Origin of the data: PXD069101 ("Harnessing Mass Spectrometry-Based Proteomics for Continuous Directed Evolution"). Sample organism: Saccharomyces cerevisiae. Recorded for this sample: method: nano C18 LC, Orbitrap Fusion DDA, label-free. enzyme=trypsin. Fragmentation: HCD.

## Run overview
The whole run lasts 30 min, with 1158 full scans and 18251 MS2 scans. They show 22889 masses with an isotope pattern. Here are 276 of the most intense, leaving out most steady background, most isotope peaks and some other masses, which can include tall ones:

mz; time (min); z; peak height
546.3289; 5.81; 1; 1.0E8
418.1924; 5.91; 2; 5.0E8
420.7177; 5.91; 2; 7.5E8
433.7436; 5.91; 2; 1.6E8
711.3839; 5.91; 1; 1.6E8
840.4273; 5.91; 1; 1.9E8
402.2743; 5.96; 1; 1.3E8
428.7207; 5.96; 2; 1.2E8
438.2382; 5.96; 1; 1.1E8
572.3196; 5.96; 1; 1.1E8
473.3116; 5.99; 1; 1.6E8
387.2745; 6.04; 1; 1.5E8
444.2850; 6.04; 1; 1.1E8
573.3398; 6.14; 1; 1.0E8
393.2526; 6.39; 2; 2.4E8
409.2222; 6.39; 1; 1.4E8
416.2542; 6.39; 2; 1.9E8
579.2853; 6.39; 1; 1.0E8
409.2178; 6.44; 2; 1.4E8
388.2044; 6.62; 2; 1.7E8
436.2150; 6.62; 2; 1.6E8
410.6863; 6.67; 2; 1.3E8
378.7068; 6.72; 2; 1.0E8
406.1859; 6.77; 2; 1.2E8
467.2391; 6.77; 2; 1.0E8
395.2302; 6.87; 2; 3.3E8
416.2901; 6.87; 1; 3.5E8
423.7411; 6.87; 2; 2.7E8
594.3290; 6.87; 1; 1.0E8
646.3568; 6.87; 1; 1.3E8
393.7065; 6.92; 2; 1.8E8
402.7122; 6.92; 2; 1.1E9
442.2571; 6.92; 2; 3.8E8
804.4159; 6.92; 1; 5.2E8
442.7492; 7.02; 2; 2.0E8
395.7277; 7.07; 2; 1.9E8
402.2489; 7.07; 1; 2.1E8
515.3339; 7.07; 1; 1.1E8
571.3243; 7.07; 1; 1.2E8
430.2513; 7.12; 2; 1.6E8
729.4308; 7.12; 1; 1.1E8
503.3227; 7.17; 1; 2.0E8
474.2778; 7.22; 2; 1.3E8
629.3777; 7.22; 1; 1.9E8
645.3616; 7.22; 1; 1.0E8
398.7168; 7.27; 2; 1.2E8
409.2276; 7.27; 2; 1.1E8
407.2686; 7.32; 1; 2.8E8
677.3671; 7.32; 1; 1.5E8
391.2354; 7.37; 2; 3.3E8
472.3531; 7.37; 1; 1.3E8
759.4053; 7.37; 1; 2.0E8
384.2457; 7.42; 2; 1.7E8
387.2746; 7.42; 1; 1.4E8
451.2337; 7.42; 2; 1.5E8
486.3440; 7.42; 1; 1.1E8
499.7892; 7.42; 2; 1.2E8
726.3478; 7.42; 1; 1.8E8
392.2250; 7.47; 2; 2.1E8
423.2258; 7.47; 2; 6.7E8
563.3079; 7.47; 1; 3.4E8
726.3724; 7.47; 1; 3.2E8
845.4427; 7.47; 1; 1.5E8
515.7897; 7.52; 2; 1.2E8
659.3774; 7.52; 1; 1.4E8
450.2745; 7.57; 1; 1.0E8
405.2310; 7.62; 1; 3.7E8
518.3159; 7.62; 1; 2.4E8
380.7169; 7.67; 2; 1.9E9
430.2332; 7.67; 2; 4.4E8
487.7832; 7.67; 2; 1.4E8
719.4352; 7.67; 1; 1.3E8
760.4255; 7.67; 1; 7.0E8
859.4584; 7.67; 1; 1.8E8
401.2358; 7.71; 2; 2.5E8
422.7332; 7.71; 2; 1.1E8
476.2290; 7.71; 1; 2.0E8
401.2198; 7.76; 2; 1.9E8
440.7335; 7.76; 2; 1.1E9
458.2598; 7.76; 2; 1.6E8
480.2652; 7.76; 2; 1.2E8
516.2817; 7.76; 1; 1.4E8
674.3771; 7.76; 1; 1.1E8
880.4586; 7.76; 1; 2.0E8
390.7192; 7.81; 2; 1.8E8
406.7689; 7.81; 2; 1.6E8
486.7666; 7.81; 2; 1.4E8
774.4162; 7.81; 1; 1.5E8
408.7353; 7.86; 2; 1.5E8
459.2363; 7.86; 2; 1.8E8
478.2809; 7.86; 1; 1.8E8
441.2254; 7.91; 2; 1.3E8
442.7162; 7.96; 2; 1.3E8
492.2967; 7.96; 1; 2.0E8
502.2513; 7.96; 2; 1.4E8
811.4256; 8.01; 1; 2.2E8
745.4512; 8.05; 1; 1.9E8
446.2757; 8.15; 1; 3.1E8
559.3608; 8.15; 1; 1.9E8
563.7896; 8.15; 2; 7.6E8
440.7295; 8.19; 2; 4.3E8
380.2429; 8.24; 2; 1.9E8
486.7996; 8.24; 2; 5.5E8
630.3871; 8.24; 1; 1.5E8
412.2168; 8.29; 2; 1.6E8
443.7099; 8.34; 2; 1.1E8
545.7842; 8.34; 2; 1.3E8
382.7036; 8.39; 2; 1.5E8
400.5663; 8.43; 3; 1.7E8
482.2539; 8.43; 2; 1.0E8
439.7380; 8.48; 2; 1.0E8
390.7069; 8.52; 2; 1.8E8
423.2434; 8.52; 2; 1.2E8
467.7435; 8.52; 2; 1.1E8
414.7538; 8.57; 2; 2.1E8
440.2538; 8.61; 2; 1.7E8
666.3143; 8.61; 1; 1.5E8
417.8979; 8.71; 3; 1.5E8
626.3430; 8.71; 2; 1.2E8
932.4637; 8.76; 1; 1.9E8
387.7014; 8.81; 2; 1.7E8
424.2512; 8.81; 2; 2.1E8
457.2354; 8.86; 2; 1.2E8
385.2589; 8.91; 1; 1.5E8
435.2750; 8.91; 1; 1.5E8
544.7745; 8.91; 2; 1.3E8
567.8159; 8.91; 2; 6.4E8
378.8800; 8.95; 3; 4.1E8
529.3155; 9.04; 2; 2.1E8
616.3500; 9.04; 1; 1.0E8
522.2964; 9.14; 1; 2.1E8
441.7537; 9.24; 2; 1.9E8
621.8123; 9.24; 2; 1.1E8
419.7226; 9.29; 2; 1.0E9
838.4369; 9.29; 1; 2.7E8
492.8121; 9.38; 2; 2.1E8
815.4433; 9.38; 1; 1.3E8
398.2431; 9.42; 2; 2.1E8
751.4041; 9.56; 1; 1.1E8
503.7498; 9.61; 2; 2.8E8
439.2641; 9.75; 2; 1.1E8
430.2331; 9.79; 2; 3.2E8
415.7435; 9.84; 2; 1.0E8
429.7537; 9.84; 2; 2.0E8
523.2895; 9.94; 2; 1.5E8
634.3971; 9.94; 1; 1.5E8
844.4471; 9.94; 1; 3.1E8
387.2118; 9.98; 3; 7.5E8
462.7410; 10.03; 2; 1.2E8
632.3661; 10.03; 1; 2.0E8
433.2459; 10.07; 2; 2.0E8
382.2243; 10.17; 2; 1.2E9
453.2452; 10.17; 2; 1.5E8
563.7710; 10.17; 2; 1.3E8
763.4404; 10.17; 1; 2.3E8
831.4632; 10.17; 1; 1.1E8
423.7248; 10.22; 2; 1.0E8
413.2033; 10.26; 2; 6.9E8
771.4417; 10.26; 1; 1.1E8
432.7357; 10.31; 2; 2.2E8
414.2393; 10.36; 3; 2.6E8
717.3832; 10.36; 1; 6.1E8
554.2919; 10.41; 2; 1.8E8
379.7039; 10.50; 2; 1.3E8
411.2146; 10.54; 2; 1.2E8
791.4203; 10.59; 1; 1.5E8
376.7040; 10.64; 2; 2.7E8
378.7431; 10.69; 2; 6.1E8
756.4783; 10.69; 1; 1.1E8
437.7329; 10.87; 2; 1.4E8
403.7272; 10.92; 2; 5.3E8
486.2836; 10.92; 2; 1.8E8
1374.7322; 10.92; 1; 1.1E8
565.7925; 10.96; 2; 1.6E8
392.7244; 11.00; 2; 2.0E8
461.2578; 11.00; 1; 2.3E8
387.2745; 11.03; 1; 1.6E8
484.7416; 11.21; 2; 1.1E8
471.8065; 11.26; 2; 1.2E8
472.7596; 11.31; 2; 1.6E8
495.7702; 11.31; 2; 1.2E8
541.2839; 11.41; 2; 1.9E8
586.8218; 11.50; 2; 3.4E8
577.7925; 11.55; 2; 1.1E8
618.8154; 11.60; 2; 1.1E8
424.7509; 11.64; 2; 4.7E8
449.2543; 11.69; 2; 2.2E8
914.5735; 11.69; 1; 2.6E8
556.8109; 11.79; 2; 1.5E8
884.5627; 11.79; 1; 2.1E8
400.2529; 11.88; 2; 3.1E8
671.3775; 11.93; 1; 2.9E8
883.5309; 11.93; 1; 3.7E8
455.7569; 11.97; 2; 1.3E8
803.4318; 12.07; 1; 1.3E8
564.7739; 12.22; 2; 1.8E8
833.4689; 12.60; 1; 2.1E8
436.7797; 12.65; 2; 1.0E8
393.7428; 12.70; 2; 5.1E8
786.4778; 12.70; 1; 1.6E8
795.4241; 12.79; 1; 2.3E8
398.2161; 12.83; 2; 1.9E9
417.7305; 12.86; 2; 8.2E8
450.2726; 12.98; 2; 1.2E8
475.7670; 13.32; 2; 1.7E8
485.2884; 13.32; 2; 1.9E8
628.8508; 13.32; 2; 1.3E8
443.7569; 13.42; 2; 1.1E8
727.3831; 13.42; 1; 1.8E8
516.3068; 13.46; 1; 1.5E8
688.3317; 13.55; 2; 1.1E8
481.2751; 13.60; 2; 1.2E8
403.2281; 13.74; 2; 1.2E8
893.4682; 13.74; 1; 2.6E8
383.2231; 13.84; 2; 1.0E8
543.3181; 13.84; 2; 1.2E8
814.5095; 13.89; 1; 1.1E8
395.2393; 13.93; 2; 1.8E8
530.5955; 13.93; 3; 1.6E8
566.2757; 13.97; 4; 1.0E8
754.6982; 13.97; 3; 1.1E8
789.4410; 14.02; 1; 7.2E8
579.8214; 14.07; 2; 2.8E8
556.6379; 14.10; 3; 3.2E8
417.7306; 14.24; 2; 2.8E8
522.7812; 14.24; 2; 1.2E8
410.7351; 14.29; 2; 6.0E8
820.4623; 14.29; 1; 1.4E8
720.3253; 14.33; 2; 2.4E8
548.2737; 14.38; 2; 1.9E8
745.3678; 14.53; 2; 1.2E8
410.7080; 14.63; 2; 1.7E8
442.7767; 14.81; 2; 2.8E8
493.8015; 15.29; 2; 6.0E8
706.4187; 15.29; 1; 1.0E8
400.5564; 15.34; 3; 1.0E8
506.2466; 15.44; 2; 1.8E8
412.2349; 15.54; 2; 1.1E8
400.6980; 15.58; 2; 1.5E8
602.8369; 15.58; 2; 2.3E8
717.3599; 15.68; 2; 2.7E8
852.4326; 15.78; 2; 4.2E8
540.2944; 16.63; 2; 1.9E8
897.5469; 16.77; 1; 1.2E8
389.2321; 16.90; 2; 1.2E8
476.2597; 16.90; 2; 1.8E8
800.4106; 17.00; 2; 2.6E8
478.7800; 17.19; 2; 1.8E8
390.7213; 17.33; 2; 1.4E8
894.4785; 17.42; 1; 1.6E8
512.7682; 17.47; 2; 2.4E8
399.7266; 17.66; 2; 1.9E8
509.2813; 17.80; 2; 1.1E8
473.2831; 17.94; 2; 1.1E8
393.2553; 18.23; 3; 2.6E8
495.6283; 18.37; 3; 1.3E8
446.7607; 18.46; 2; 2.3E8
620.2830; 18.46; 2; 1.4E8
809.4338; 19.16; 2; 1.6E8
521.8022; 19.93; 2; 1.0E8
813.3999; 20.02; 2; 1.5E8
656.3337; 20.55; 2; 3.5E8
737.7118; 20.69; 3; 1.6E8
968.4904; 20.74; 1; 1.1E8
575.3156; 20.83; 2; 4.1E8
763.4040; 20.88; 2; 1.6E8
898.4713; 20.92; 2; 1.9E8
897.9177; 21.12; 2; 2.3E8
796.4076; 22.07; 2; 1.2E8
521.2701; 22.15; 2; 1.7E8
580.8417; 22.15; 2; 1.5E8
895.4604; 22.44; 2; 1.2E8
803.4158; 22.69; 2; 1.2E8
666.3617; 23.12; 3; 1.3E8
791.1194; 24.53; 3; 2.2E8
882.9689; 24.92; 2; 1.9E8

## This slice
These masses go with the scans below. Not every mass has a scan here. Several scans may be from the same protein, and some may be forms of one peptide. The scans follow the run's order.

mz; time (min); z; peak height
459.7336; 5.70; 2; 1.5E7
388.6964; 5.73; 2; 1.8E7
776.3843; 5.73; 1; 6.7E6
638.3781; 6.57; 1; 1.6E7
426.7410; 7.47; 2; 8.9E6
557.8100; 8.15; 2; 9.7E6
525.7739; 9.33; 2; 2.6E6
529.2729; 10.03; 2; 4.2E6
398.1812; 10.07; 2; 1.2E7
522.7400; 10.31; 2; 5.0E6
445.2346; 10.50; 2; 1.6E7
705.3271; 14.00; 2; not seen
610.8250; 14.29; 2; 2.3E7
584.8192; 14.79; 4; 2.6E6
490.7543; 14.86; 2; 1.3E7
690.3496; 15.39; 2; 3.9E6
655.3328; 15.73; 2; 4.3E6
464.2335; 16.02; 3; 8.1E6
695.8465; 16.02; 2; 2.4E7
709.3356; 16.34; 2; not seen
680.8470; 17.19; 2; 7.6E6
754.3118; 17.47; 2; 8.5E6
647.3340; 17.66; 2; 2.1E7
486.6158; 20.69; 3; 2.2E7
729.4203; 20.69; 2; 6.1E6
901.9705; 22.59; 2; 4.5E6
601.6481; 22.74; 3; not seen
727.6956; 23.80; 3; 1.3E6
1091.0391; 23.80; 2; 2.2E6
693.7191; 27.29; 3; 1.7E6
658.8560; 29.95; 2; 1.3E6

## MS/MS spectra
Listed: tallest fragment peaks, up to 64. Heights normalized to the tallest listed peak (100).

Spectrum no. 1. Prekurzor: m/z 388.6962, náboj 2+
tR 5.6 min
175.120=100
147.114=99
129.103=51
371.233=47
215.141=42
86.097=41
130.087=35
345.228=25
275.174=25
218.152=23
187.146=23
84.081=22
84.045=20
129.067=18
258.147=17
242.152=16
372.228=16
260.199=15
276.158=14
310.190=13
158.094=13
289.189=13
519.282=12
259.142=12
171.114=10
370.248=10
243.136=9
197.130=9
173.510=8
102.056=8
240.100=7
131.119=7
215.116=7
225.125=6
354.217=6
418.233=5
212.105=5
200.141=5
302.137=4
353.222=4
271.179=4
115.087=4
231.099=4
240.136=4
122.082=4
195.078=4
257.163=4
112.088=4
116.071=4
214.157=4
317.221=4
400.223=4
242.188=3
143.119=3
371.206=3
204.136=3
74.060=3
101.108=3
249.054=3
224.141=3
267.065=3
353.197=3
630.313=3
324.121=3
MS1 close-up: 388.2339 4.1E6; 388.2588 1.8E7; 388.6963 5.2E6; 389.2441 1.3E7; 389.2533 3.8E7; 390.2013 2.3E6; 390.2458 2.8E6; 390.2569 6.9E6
Matches:
  EQTEAAK	0.99
Source protein: Large ribosomal subunit protein eL34A (RPL34A, P87262) (or a close relative)
Annotation: {"immonium T": 74.060, "immonium E-H2O": 84.045, "immonium K-NH3": 84.081, "immonium K": 101.108, "a1": 102.056, "y1-H2O": 129.103, "y1-NH3": 130.087, "y1": 147.114, "y2-H2O": 200.141, "y2": 218.152, "b2-H2O": 240.100, "y3-H2O": 271.179, "y3": 289.189, "internal TEA": 302.137, "y4-H2O": 400.223, "y4": 418.233, "y5": 519.282, "y6-NH3": 630.313}

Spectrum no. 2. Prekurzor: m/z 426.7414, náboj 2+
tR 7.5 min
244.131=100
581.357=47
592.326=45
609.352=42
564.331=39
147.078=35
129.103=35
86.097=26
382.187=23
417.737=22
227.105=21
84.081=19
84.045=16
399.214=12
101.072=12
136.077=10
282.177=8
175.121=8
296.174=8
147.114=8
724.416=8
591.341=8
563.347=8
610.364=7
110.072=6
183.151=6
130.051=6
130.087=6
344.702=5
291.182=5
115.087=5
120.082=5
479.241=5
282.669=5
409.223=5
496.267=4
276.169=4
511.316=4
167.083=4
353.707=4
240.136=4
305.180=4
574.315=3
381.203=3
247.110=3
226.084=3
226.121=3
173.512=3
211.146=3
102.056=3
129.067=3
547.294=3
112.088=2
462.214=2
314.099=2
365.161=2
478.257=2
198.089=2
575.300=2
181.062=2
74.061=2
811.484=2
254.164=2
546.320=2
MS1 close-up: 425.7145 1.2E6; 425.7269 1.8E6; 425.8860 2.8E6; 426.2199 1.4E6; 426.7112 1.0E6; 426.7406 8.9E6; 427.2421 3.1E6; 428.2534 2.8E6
Matches:
  QNRPLPQ	0.99
Source protein: Large ribosomal subunit protein eL39 (RPL39, P04650) (or a close relative)
Annotation: {"immonium Q-NH3": 84.045, "immonium L/I": 86.097, "a1": 101.072, "immonium R-NH3": 112.088, "y1-H2O": 129.067, "y1-NH3": 130.051, "y1": 147.078, "internal PL-CO": 183.151, "internal PL": 211.146, "b2-NH3": 226.084, "y2-H2O": 226.121, "y2-NH3": 227.105, "y2": 244.131, "internal RP": 254.164, "b5-H2O²⁺": 296.174, "b5²⁺": 305.180, "b6-H2O²⁺": 344.702, "b6²⁺": 353.707, "b3-H2O": 381.203, "b3-NH3": 382.187, "b3": 399.214, "p-H2O²⁺": 417.737, "b4-H2O": 478.257, "b4-NH3": 479.241, "b4": 496.267, "a5": 581.357, "b5-H2O": 591.341, "b5-NH3": 592.326, "b5": 609.352, "y6": 724.416}

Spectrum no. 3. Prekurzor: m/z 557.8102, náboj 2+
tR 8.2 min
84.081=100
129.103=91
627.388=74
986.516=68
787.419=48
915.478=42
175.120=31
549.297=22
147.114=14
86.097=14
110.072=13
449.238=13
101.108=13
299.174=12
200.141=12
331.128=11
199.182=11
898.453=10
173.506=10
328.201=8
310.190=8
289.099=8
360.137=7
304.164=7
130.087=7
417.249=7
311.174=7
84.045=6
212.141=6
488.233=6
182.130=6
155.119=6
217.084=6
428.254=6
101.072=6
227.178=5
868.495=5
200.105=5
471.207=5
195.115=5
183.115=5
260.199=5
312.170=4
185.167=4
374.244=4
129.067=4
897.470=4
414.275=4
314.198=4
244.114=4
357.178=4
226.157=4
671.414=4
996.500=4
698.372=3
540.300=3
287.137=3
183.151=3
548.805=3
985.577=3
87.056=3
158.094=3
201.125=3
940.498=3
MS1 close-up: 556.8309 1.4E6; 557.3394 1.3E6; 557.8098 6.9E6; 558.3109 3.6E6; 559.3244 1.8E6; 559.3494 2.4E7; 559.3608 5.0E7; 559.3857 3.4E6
Matches:
  KAQC[Carbamidomethyl]PIIER	0.99
Source protein: Small ribosomal subunit protein uS7 (RPS5, P26783)
Annotation: {"immonium E-H2O": 84.045, "immonium K-NH3": 84.081, "immonium L/I": 86.097, "immonium Q": 101.072, "a1": 101.108, "y1-NH3": 158.094, "y1": 175.120, "b2-H2O": 182.130, "b2-NH3": 183.115, "internal II-CO": 199.182, "internal AQ": 200.105, "b2": 200.141, "internal II": 227.178, "y2-NH3": 287.137, "internal QC[Carbamidomethyl]": 289.099, "y2": 304.164, "b3-H2O": 310.190, "b3-NH3": 311.174, "y5²⁺": 314.198, "b3": 328.201, "internal AQC[Carbamidomethyl]": 360.137, "y3": 417.249, "y7-H2O²⁺": 449.238, "b4-NH3": 471.207, "b4": 488.233, "p-H2O²⁺": 548.805, "p-NH3²⁺": 549.297, "y5": 627.388, "b6": 698.372, "y6": 787.419, "y7-H2O": 897.470, "y7-NH3": 898.453, "y7": 915.478, "b8": 940.498, "y8": 986.516}

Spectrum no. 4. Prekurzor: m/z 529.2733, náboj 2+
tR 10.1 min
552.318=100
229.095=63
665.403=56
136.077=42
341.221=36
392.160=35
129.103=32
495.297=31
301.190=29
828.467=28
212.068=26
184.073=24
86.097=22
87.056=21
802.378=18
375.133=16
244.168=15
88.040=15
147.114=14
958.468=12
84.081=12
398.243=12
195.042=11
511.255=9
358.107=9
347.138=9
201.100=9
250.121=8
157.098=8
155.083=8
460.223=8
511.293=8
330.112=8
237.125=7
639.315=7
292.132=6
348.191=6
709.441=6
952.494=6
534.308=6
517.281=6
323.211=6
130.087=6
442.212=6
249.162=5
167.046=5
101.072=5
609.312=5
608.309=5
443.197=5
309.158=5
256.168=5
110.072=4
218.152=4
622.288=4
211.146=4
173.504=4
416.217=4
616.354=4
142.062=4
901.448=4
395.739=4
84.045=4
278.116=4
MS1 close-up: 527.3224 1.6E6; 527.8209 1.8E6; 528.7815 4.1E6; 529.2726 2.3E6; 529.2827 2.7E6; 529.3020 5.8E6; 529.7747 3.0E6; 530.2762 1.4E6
Matches:
  VGVYQYSNK	0.99
Source protein: Ribose-phosphate pyrophosphokinase 4 (PRS4, P38063) (or a close relative)
Annotation: {"immonium Q-NH3": 84.045, "immonium K-NH3": 84.081, "immonium N": 87.056, "immonium Q": 101.072, "a2": 129.103, "y1-NH3": 130.087, "immonium Y": 136.077, "y1": 147.114, "b2": 157.098, "b3": 256.168, "y3": 348.191, "y4": 511.255, "y5-NH3": 622.288, "y5": 639.315, "y6": 802.378, "y7": 901.448, "y8": 958.468}

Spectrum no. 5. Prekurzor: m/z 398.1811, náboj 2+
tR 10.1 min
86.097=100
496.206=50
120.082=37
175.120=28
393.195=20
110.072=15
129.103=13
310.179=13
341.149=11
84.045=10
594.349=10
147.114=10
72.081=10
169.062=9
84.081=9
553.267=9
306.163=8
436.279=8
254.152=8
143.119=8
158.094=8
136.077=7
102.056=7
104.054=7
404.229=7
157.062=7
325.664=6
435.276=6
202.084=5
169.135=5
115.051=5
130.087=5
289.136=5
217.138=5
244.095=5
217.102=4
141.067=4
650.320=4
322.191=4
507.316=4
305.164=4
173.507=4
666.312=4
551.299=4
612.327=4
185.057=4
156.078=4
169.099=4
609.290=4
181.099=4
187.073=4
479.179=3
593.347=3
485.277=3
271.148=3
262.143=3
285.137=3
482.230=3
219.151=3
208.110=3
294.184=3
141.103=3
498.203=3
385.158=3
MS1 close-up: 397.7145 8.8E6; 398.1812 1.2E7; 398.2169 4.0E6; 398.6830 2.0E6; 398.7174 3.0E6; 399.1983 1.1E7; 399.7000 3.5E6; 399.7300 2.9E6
Matches:
  EGICSMR	0.99
Source protein: Glucan 1,3-beta-glucosidase (BGL2, P15703)
Annotation: {"immonium E-H2O": 84.045, "immonium L/I": 86.097, "a1": 102.056, "immonium M": 104.054, "y1-NH3": 158.094, "b2-H2O": 169.062, "y1": 175.120, "b2": 187.073, "internal IC": 217.102, "y2-NH3": 289.136, "y2": 306.163, "b4-H2O": 385.158, "y3": 393.195, "y4-NH3": 479.179, "y4": 496.206, "y5": 609.290, "y6": 666.312}

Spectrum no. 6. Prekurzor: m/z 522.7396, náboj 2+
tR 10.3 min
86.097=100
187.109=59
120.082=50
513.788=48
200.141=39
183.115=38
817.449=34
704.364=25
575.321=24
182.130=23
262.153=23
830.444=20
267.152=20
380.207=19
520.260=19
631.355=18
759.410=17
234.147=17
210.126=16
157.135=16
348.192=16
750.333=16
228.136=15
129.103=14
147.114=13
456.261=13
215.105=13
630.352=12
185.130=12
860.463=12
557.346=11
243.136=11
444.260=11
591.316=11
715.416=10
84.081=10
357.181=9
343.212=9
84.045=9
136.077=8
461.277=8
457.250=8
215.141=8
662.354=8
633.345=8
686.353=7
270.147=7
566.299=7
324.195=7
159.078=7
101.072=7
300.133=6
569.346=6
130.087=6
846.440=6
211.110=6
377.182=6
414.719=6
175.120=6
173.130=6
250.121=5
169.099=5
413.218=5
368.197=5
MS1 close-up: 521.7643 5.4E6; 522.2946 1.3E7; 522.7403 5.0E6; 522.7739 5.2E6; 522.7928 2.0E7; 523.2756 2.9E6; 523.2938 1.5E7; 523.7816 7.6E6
Matches:
  FFTDENSGK	0.90
Source protein: PMA1 stabilization in the Golgi protein 1 (PSG1, P36081)
Annotation: {"immonium E-H2O": 84.045, "immonium K-NH3": 84.081, "immonium F": 120.082, "y1-H2O": 129.103, "y1-NH3": 130.087, "y1": 147.114, "y2-NH3": 187.109, "a2": 267.152, "a3": 368.197, "y7": 750.333}

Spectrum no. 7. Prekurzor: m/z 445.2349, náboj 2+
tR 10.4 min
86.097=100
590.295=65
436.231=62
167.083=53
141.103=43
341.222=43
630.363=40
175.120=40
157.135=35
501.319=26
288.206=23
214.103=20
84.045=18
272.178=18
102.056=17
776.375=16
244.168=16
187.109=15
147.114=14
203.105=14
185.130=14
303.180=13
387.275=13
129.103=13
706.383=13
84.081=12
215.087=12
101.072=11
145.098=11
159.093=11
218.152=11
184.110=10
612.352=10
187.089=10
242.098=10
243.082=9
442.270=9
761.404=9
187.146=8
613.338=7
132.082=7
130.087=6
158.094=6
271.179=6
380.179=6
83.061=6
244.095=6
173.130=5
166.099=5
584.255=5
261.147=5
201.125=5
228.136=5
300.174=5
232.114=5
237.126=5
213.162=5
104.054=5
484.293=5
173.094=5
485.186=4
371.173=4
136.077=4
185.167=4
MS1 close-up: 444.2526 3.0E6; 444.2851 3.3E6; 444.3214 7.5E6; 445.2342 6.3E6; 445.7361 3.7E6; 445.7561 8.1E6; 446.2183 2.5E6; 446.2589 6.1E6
Matches:
  QMENVLR	0.99
Source protein: Eukaryotic translation initiation factor 2 subunit beta (SUI3, P09064)
Annotation: {"immonium E-H2O": 84.045, "immonium L/I": 86.097, "a1": 101.072, "immonium E": 102.056, "immonium M": 104.054, "y1-NH3": 158.094, "y1": 175.120, "a2": 232.114, "b2-H2O": 242.098, "b2-NH3": 243.082, "y2-NH3": 271.179, "y2": 288.206, "y3": 387.275, "p-H2O²⁺": 436.231, "y4-NH3": 484.293, "b4-H2O": 485.186, "y4": 501.319, "b5-H2O": 584.255, "y5-H2O": 612.352, "y5-NH3": 613.338, "y5": 630.363, "y6": 761.404}

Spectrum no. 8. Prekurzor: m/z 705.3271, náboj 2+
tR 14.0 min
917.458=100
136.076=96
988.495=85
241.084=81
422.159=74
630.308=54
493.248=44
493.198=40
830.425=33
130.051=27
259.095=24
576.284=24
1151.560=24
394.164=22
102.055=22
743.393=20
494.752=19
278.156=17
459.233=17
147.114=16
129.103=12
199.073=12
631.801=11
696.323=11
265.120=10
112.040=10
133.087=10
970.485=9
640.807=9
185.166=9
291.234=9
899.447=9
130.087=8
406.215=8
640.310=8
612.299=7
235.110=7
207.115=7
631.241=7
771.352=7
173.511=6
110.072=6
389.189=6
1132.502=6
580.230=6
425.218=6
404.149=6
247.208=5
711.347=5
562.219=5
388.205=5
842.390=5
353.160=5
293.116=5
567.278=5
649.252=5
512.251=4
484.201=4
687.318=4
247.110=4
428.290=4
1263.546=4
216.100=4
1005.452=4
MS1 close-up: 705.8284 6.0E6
Matches:
  [Acetyl]-SEYASSIHSQMK	0.99
Source protein: Protein YOP1 (YOP1, Q12402)
Annotation: {"a1": 102.055, "immonium H": 110.072, "y1-H2O": 129.103, "b1": 130.051, "y1-NH3": 130.087, "immonium Y": 136.076, "y1": 147.114, "internal YA-CO": 207.115, "internal SQ": 216.100, "internal YA": 235.110, "b2-H2O": 241.084, "b2": 259.095, "internal EY-CO": 265.120, "y2": 278.156, "internal EY": 293.116, "internal HSQ": 353.160, "y3-H2O": 388.205, "y3-NH3": 389.189, "a3": 394.164, "b3-H2O": 404.149, "y3": 406.215, "b3": 422.159, "internal SSIH": 425.218, "y8²⁺": 459.233, "internal HSQM": 484.201, "b4": 493.198, "y4": 493.248, "y9²⁺": 494.752, "b5-H2O": 562.219, "y10-H2O²⁺": 567.278, "y10²⁺": 576.284, "b5": 580.230, "y5-H2O": 612.299, "y5": 630.308, "y11-H2O²⁺": 631.801, "y11²⁺": 640.807, "b6-H2O": 649.252, "p-H2O²⁺": 696.323, "y6": 743.393, "y7": 830.425, "y8-H2O": 899.447, "y8": 917.458, "y9-H2O": 970.485, "y9": 988.495, "b10": 1132.502, "y10": 1151.560, "b11": 1263.546}

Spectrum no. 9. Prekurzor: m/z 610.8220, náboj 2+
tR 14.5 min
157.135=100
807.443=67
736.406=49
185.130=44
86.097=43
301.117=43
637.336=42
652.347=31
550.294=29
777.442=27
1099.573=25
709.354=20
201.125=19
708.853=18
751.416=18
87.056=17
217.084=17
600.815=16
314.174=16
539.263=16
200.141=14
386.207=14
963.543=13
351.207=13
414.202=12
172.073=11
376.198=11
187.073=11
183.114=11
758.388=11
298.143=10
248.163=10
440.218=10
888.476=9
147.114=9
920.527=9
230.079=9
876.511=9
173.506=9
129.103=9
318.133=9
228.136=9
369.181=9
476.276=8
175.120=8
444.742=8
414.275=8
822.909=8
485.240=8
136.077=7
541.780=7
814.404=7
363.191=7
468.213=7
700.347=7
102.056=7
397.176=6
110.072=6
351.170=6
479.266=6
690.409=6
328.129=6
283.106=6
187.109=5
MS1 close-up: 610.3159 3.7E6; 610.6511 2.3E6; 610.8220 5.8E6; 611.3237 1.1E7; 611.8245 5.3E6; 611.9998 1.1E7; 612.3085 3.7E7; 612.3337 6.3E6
Matches:
  ADNLAVSAQGFK	0.99
Source protein: Synaptobrevin homolog 1 (SNC1, P31109)
Annotation: {"immonium L/I": 86.097, "immonium N": 87.056, "y1-H2O": 129.103, "y1": 147.114, "b2": 187.073, "b3-H2O": 283.106, "b3": 301.117, "y3": 351.207, "a4": 386.207, "b4-NH3": 397.176, "b4": 414.202, "b5-NH3": 468.213, "y4": 479.266, "b5": 485.240, "y6": 637.336, "y7": 736.406, "y8": 807.443, "y9": 920.527}

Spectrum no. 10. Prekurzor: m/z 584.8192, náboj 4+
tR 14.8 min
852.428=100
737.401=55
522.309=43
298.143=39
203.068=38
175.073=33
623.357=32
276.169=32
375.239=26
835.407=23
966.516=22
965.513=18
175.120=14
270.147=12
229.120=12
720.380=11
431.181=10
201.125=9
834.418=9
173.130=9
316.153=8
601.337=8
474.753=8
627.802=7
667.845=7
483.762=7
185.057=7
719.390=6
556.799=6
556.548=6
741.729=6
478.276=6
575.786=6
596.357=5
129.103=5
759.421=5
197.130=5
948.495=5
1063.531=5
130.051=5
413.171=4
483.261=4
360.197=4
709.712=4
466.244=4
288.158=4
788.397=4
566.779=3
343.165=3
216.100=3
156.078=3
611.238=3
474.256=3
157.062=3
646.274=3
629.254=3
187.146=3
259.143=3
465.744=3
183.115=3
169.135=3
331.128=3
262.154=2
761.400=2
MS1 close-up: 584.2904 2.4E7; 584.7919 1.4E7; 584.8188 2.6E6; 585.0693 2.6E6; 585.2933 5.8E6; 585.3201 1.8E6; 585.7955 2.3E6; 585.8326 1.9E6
Matches:
  IPAEHLNVKPLEEQHPLESR	0.90
Source protein: Oxysterol-binding protein homolog 4 (KES1, P35844)
Annotation: {"y1": 175.120, "y2": 262.154, "y19⁴⁺": 556.548, "y19⁴⁺ M+1": 556.799, "y5": 601.337, "y11²⁺": 667.845, "y6-H2O": 720.380, "y19³⁺": 741.729}

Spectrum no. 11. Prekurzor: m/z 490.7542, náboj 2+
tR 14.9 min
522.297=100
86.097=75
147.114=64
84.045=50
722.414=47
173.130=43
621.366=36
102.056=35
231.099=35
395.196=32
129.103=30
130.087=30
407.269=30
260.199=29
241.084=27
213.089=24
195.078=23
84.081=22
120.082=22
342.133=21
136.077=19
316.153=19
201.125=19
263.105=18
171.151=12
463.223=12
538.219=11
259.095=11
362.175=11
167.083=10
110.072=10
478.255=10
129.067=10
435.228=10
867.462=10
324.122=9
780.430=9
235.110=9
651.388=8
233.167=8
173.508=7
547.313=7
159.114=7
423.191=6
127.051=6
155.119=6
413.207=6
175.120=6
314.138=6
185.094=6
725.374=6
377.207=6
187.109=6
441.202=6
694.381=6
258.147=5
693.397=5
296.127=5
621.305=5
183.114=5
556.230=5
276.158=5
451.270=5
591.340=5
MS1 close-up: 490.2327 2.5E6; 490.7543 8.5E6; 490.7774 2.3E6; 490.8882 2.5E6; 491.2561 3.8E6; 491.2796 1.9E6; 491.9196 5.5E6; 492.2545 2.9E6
Matches:
  EETVDFIK	0.99
Source protein: Proteasome subunit beta type-1 (PRE3, P38624)
Annotation: {"immonium E-H2O": 84.045, "immonium K-NH3": 84.081, "immonium L/I": 86.097, "a1": 102.056, "immonium F": 120.082, "y1-H2O": 129.103, "y1-NH3": 130.087, "y1": 147.114, "internal TV-CO": 173.130, "internal TV-H2O": 183.114, "internal TV": 201.125, "a2": 231.099, "internal DF-CO": 235.110, "b2-H2O": 241.084, "b2": 259.095, "y2": 260.199, "internal DF": 263.105, "internal TVD": 316.153, "b3-H2O": 342.133, "internal VDF": 362.175, "y3": 407.269, "b4-H2O": 441.202, "internal TVDF": 463.223, "y4": 522.297, "b5-H2O": 556.230, "y5": 621.366, "y6": 722.414}

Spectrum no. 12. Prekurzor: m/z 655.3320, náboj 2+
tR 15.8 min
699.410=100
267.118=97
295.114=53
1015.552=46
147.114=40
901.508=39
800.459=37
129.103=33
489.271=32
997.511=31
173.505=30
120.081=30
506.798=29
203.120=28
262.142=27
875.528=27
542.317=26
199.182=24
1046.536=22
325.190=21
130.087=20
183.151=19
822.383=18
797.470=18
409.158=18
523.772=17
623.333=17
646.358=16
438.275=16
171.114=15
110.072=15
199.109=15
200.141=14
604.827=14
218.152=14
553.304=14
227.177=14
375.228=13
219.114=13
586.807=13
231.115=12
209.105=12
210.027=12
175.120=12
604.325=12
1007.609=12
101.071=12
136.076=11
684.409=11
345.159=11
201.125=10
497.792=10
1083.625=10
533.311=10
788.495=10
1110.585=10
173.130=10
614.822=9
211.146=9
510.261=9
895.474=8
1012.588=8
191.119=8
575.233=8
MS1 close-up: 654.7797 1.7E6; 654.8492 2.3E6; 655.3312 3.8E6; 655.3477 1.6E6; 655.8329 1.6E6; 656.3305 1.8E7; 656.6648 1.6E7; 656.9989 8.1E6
Matches:
  M[Oxidation]FNTTPINIDK	0.99
Source protein: 3-hydroxyanthranilate 3,4-dioxygenase (BNA1, P47096)
Annotation: {"immonium F": 120.081, "y1-H2O": 129.103, "y1-NH3": 130.087, "y1": 147.114, "internal TP-CO": 171.114, "internal PI-CO": 183.151, "internal TP": 199.109, "internal PI": 211.146, "b2-CH4SO": 231.115, "y2": 262.142, "a2": 267.118, "b2": 295.114, "internal PIN": 325.190, "b3-CH4SO": 345.159, "y3": 375.228, "b3": 409.158, "internal PINI": 438.275, "y4": 489.271, "internal PINID": 553.304, "p-CH4SO²⁺": 623.333, "y6": 699.410, "y7": 800.459, "y8": 901.508, "y9": 1015.552}

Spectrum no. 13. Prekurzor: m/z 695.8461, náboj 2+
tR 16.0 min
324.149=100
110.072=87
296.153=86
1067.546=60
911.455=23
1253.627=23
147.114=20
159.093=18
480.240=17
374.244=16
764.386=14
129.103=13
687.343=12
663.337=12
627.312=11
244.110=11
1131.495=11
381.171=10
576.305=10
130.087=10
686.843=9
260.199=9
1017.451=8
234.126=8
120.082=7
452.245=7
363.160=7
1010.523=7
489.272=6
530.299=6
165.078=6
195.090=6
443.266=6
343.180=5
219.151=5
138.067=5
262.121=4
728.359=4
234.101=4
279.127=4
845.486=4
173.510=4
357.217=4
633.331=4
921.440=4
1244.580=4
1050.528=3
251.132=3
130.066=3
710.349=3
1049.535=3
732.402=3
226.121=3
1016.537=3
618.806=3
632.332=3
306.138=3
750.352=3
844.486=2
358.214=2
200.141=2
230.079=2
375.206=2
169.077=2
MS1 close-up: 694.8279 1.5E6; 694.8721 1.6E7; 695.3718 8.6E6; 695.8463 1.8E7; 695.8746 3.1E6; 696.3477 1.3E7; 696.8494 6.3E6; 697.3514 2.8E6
Matches:
  HWGVFTSSDNLK	0.99
Source protein: Glucan 1,3-beta-glucosidase (BGL2, P15703)
Annotation: {"immonium H": 110.072, "immonium F": 120.082, "y1-H2O": 129.103, "y1-NH3": 130.087, "y1": 147.114, "immonium W": 159.093, "internal DN": 230.079, "internal WG": 244.110, "y2": 260.199, "a2": 296.153, "b2-H2O": 306.138, "b2": 324.149, "internal WGV": 343.180, "y3-NH3": 357.217, "b3-H2O": 363.160, "y3": 374.244, "b3": 381.171, "a4": 452.245, "b4": 480.240, "y4": 489.272, "y5": 576.305, "y11-NH3²⁺": 618.806, "b5": 627.312, "y6": 663.337, "p-H2O²⁺": 686.843, "p-H2O²⁺ M+1": 687.343, "b6-H2O": 710.349, "b6": 728.359, "y7": 764.386, "y8": 911.455, "y9": 1010.523, "b9": 1017.451, "y10-H2O": 1049.535, "y10-NH3": 1050.528, "y10": 1067.546, "b10": 1131.495, "b11": 1244.580, "y11": 1253.627}

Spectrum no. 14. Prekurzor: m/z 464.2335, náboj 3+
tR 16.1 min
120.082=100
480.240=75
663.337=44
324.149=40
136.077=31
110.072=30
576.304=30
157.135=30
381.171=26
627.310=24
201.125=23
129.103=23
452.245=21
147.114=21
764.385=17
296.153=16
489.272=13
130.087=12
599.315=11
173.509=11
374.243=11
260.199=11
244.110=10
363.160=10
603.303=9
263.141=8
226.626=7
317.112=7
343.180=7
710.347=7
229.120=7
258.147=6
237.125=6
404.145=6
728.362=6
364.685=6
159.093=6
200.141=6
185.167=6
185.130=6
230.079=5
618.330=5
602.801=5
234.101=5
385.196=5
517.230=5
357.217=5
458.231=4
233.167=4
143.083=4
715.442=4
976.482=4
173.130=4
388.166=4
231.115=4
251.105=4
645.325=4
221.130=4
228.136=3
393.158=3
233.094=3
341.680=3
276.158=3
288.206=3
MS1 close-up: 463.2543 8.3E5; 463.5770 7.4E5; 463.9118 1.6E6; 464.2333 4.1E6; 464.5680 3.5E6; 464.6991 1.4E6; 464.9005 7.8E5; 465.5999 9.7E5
The same neutral mass as scan 13, at another charge and at about the same time. Recurring here: scan 13's b6, y1, y2, y3, y4, y5, y6 and y7.
Matches:
  HWGVFTSSDNLK	0.99
Source protein: Glucan 1,3-beta-glucosidase (BGL2, P15703)
Annotation: {"immonium H": 110.072, "immonium F": 120.082, "y1-H2O": 129.103, "y1-NH3": 130.087, "y1": 147.114, "immonium W": 159.093, "internal NL-CO": 200.141, "internal NL": 228.136, "internal DN": 230.079, "internal WG": 244.110, "y2": 260.199, "a2": 296.153, "internal SDN": 317.112, "b2": 324.149, "internal WGV": 343.180, "y3-NH3": 357.217, "b3-H2O": 363.160, "b6²⁺": 364.685, "y3": 374.243, "b3": 381.171, "internal SSDN": 404.145, "a4": 452.245, "p-H2O³⁺": 458.231, "b4": 480.240, "y4": 489.272, "y5": 576.304, "a5": 599.315, "b5": 627.310, "y6-H2O": 645.325, "y6": 663.337, "b6-H2O": 710.347, "b6": 728.362, "y7": 764.385}

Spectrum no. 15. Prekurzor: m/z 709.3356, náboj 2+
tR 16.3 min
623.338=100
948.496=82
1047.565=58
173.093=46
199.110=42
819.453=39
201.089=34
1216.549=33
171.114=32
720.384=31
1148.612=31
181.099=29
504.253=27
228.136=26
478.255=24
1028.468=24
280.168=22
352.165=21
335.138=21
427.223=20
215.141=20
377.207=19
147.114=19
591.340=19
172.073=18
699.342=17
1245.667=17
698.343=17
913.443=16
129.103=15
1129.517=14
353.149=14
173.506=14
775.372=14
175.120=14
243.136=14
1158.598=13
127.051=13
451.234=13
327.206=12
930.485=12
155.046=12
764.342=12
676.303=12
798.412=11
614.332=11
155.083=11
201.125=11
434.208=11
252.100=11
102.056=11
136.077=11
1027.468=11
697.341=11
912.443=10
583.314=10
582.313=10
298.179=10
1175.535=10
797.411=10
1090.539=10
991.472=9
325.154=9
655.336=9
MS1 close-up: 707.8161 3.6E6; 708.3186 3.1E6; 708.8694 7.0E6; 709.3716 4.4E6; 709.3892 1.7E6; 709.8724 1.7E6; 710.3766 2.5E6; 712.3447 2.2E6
Matches:
  LEDGDIVGDPMEK	0.90
Source protein: Endoplasmic reticulum transmembrane helix translocase (SPF1, P39986)
Annotation: {"immonium E": 102.056, "y1-H2O": 129.103, "y1": 147.114, "a2": 215.141, "b2": 243.136, "y4": 504.253, "y6": 676.303, "y7": 775.372, "y11": 1175.535}

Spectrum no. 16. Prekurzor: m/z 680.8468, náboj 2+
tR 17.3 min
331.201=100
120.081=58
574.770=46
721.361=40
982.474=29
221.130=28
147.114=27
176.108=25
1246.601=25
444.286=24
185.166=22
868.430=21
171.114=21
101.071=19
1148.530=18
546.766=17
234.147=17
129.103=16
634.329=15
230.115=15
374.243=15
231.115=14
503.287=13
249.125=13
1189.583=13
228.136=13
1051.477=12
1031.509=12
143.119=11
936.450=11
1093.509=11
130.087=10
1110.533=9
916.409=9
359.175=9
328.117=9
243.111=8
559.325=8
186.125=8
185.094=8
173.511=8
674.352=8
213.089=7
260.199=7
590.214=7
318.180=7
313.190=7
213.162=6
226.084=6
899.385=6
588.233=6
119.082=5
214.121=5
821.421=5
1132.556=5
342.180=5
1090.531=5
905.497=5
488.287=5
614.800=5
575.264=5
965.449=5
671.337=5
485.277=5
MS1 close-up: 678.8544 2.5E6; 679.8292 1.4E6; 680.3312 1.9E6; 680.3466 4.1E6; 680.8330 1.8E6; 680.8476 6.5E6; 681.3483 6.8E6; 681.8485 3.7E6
Matches:
  VIPDDFDAAVNGK	0.99
Source protein: Eukaryotic translation initiation factor 2 subunit beta (SUI3, P09064)
Annotation: {"immonium F": 120.081, "y1-H2O": 129.103, "y1-NH3": 130.087, "y1": 147.114, "a2": 185.166, "y2-H2O": 186.125, "b2": 213.162, "y3": 318.180, "internal PDD": 328.117, "internal AVNG": 342.180, "y5": 488.287, "y6": 559.325, "y11²⁺": 574.770, "internal PDDFD": 590.214, "y7": 674.352, "y8": 821.421, "y9": 936.450, "y10": 1051.477, "y11": 1148.530}

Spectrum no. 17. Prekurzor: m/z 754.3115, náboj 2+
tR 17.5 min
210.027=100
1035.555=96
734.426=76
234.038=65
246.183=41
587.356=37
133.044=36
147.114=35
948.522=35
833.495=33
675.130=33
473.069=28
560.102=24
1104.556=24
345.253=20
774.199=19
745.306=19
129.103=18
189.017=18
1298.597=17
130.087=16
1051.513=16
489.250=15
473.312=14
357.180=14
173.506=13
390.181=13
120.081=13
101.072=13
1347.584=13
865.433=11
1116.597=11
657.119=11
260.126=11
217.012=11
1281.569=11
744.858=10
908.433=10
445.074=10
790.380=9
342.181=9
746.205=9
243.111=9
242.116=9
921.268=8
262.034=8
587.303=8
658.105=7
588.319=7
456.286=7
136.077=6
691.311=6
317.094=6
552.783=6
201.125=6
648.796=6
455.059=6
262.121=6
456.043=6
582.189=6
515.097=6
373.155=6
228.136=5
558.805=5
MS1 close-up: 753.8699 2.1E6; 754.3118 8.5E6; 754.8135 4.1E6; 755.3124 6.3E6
Matches: unidentified

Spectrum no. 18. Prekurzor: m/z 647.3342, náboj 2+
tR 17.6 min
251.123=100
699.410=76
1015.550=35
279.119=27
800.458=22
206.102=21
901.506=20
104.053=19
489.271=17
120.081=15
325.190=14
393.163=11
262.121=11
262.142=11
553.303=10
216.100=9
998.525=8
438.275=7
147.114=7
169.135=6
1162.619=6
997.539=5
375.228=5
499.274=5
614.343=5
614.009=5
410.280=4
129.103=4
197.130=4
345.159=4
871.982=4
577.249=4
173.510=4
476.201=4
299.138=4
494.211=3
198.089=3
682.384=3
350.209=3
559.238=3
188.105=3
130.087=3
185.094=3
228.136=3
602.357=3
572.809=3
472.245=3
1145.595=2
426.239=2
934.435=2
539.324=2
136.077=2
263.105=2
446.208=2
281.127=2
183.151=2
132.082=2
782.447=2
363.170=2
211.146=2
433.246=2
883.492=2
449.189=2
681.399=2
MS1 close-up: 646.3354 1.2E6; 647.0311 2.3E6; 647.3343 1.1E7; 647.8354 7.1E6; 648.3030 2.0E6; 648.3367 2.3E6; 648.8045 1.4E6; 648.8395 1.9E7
Relative to scan 12, this peptide measures about 16.00 Da lighter. The peaks in common include that scan's y1, y2, y3, y4, y6, y7, y8 and y9. Moved by the same mass: scan 12's b2 to 279.119, b3 to 393.163.
Matches:
  MFNTTPINIDK	0.99
Source protein: 3-hydroxyanthranilate 3,4-dioxygenase (BNA1, P47096)
Annotation: {"immonium M": 104.053, "immonium F": 120.081, "y1-H2O": 129.103, "y1-NH3": 130.087, "y1": 147.114, "internal PI-CO": 183.151, "internal NT-CO": 188.105, "internal NT-H2O": 198.089, "internal PI": 211.146, "internal NT": 216.100, "internal IN": 228.136, "a2": 251.123, "internal FN": 262.121, "y2": 262.142, "b2": 279.119, "internal PIN": 325.190, "internal FNT-H2O": 345.159, "y6²⁺": 350.209, "internal FNT": 363.170, "y3": 375.228, "b3": 393.163, "internal TPIN": 426.239, "internal PINI": 438.275, "y4-NH3": 472.245, "b4-H2O": 476.201, "y4": 489.271, "b4": 494.211, "y9-H2O²⁺": 499.274, "internal PINID": 553.303, "y10-H2O²⁺": 572.809, "b5-H2O": 577.249, "y5": 602.357, "y6-H2O": 681.399, "y6-NH3": 682.384, "y6": 699.410, "y7-H2O": 782.447, "y7": 800.458, "y8-H2O": 883.492, "y8": 901.506, "y9-H2O": 997.539, "y9-NH3": 998.525, "y9": 1015.550, "y10-NH3": 1145.595, "y10": 1162.619}

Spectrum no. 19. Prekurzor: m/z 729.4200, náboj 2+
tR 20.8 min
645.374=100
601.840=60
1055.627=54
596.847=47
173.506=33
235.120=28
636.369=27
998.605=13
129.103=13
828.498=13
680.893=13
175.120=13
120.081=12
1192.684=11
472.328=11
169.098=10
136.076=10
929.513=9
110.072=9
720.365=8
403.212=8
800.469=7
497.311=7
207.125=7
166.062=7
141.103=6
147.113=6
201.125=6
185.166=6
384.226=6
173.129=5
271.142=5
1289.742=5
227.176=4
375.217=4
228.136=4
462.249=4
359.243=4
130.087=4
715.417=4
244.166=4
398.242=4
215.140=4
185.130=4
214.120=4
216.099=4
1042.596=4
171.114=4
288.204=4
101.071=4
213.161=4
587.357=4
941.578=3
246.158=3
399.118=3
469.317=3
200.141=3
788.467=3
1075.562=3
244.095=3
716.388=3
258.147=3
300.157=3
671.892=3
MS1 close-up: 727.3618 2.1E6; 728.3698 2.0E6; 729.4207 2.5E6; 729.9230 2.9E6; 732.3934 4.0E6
Matches:
  PAPHGGILQDLIAR	0.99
Source protein: Sulfate adenylyltransferase (MET3, P08536)
Annotation: {"immonium Q": 101.071, "immonium H": 110.072, "a2": 141.103, "b2": 169.098, "internal GI": 171.114, "y1": 175.120, "internal IA": 185.130, "internal PH-CO": 207.125, "internal QD-CO": 216.099, "internal IL": 227.176, "internal GGI": 228.136, "internal PH": 235.120, "internal QD": 244.095, "y2": 246.158, "y3": 359.243, "a4": 375.217, "b4": 403.212, "internal PHGGI": 462.249, "y4": 472.328, "y5": 587.357, "y11²⁺": 596.847, "y12-H2O²⁺": 636.369, "y12²⁺": 645.374, "y13-H2O²⁺": 671.892, "y13²⁺": 680.893, "y6": 715.417, "y7": 828.498, "y8": 941.578, "y9": 998.605, "y10": 1055.627, "y11": 1192.684, "y12": 1289.742}

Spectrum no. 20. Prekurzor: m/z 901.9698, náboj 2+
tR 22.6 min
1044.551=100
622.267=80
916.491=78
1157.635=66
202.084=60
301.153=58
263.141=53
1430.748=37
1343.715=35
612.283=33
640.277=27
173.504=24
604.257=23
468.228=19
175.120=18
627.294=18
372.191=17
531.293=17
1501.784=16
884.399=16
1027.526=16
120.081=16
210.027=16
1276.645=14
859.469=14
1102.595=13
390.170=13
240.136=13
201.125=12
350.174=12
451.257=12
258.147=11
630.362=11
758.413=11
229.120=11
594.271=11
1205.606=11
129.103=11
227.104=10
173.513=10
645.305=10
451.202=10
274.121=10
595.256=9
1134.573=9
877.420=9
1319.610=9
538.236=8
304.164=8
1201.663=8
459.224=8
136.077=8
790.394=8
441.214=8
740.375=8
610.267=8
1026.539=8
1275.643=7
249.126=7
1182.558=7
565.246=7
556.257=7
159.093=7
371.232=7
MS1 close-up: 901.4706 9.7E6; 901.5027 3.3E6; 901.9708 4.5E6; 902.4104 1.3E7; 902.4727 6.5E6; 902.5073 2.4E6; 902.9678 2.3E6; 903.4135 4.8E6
Matches:
  GTVLLHNAQEMLDFSK	0.65
Source protein: T-complex protein 1 subunit theta (CCT8, P47079), if the peptide is right
Annotation: {"immonium F": 120.081, "y1-H2O": 129.103, "b3-H2O": 240.136, "b3": 258.147, "b4": 371.232, "y6": 740.375, "y10": 1182.558, "y11": 1319.610}

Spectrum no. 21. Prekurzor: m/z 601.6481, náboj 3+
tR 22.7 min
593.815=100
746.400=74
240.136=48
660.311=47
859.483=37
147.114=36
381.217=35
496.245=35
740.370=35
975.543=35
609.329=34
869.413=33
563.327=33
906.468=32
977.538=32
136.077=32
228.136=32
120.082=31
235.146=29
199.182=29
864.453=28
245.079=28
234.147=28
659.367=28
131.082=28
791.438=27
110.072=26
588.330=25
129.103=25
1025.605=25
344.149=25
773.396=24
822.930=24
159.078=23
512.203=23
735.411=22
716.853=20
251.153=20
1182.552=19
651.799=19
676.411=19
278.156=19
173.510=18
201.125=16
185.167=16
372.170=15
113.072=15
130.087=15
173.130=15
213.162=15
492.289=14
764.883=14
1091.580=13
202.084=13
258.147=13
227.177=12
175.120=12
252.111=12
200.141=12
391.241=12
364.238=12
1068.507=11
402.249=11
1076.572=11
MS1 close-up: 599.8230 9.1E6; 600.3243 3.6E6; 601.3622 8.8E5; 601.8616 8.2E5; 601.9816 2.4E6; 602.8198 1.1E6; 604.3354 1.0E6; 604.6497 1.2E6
Matches:
  GTVLLHNAQEMLDFSK	0.99
Source protein: T-complex protein 1 subunit theta (CCT8, P47079)
Annotation: {"immonium H": 110.072, "immonium F": 120.082, "y1-H2O": 129.103, "y1-NH3": 130.087, "a2": 131.082, "y1": 147.114, "b2": 159.078, "internal TV-CO": 173.130, "internal VL-CO": 185.167, "internal LL-CO": 199.182, "internal TV": 201.125, "internal VL": 213.162, "internal LL": 227.177, "y2": 234.147, "b3-H2O": 240.136, "internal LH": 251.153, "internal HN": 252.111, "b3": 258.147, "internal LLH": 364.238, "y3": 381.217, "y4": 496.245, "y5": 609.329, "y11-NH3²⁺": 651.799, "y11²⁺": 660.311, "y12²⁺": 716.853, "y6": 740.370, "y13-NH3²⁺": 764.883, "y13²⁺": 773.396, "y14²⁺": 822.930, "y15-H2O²⁺": 864.453, "y7": 869.413, "y9": 1068.507, "y10": 1182.552}

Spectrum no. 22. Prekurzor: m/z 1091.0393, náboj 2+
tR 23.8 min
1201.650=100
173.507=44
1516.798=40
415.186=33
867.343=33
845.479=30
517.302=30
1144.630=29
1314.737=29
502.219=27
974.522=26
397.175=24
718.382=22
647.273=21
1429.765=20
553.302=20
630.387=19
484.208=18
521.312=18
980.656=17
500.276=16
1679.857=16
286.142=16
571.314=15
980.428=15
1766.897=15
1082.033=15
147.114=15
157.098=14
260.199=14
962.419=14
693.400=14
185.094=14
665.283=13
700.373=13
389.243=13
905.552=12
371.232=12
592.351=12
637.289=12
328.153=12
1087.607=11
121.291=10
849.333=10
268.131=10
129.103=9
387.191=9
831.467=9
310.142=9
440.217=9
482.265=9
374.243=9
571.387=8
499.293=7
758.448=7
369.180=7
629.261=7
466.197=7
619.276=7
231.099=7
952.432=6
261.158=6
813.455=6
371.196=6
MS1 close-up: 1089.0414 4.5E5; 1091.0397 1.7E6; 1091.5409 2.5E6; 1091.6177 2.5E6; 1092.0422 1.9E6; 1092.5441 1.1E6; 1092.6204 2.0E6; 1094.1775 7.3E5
Matches:
  SPTESYSDIGGLESQIQEIK	0.99
Source protein: 26S proteasome regulatory subunit 4 homolog (RPT2, P40327)
Annotation: {"y1-H2O": 129.103, "y1": 147.114, "a2": 157.098, "b2": 185.094, "internal TE": 231.099, "y2": 260.199, "b3-H2O": 268.131, "b3": 286.142, "internal PTE-H2O": 310.142, "internal PTE": 328.153, "internal IQE": 371.196, "y3-H2O": 371.232, "a4": 387.191, "y3": 389.243, "b4-H2O": 397.175, "b4": 415.186, "b5-H2O": 484.208, "y4-H2O": 499.293, "y4-NH3": 500.276, "b5": 502.219, "y4": 517.302, "y5": 630.387, "a6": 637.289, "b6-H2O": 647.273, "b6": 665.283, "y6": 758.448, "y7": 845.479, "b8-H2O": 849.333, "b8": 867.343, "a9": 952.432, "b9-H2O": 962.419, "y8": 974.522, "b9": 980.428, "p-H2O²⁺": 1082.033, "y9": 1087.607, "y10": 1144.630, "y11": 1201.650, "y12": 1314.737, "y13": 1429.765, "y14": 1516.798, "y15": 1679.857, "y16": 1766.897}

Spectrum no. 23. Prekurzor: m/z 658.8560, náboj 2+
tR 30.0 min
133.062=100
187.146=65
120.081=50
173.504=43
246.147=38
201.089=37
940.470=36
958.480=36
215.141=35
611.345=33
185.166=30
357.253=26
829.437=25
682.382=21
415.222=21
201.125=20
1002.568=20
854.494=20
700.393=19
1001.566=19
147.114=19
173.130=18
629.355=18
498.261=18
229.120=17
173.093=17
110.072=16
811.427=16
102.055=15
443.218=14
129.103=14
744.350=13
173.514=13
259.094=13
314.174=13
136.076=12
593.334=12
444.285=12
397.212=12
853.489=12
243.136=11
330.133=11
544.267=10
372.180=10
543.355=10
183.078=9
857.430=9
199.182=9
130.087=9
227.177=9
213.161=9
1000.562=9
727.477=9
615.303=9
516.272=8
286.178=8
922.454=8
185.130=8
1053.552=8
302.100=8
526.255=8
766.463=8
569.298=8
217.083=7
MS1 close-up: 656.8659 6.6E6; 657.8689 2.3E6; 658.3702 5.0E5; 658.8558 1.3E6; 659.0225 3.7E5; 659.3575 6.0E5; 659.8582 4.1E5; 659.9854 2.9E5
Matches:
  TIAETLAEELIN	0.99
Source protein: Small ribosomal subunit protein uS7 (RPS5, P26783)
Annotation: {"immonium E": 102.055, "y1": 133.062, "internal AE-CO": 173.093, "internal AE-H2O": 183.078, "internal IA": 185.130, "a2": 187.146, "internal LI-CO": 199.182, "internal AE": 201.089, "b2": 215.141, "internal LI": 227.177, "y2-NH3": 229.120, "internal EL": 243.136, "y2": 246.147, "internal EE": 259.094, "b3": 286.178, "internal IAE": 314.174, "internal AEE": 330.133, "internal EEL": 372.180, "b4-H2O": 397.212, "b4": 415.222, "internal LAEE": 443.218, "b5-H2O": 498.261, "b5": 516.272, "b6-H2O": 611.345, "b6": 629.355, "b7-H2O": 682.382, "b7": 700.393, "b8-H2O": 811.427, "b8": 829.437, "b9-H2O": 940.470, "b9": 958.480, "b10-H2O": 1053.552}

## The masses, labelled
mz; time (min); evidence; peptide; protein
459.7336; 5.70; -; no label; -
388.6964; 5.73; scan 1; EQTEAAK; RPL34A (or a close relative)
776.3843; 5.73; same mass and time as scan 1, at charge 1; EQTEAAK; RPL34A (or a close relative)
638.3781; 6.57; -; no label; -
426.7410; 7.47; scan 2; QNRPLPQ; RPL39 (or a close relative)
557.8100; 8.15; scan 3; KAQC[Carbamidomethyl]PIIER; RPS5
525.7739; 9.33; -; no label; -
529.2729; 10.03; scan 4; VGVYQYSNK; PRS4 (or a close relative)
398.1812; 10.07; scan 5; EGICSMR; BGL2
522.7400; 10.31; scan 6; FFTDENSGK; PSG1
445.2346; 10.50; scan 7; QMENVLR; SUI3
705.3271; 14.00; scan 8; [Acetyl]-SEYASSIHSQMK; YOP1
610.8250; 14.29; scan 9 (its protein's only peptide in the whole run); ADNLAVSAQGFK; SNC1 (rests on one peptide)
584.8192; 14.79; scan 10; IPAEHLNVKPLEEQHPLESR; KES1
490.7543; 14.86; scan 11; EETVDFIK; PRE3
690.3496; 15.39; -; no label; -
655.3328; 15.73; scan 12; M[Oxidation]FNTTPINIDK; BNA1
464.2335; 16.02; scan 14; HWGVFTSSDNLK; BGL2
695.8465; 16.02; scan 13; HWGVFTSSDNLK; BGL2
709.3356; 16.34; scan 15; LEDGDIVGDPMEK; SPF1
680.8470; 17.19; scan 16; VIPDDFDAAVNGK; SUI3
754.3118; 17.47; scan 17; no label; -
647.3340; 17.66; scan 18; MFNTTPINIDK; BNA1
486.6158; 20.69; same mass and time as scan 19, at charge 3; PAPHGGILQDLIAR; MET3
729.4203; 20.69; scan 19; PAPHGGILQDLIAR; MET3
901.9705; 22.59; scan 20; GTVLLHNAQEMLDFSK (uncertain); CCT8, if the peptide is right
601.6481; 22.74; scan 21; GTVLLHNAQEMLDFSK; CCT8
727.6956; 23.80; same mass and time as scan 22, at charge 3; SPTESYSDIGGLESQIQEIK; RPT2
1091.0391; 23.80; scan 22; SPTESYSDIGGLESQIQEIK; RPT2
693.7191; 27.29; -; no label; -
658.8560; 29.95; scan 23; TIAETLAEELIN; RPS5

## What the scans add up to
- Scans 3 and 23: 2 peptides of Small ribosomal subunit protein uS7 (RPS5, P26783). These scans cover residues 84-92 and 189-200 of its 225 residues.
- Scans 5, 13 and 14: 2 peptides of Glucan 1,3-beta-glucosidase (BGL2, P15703). These scans cover residues 259-265 and 294-305 of its 313 residues.
- Scans 7 and 16: 2 peptides of Eukaryotic translation initiation factor 2 subunit beta (SUI3, P09064). These scans cover residues 24-36 and 221-227 of its 285 residues.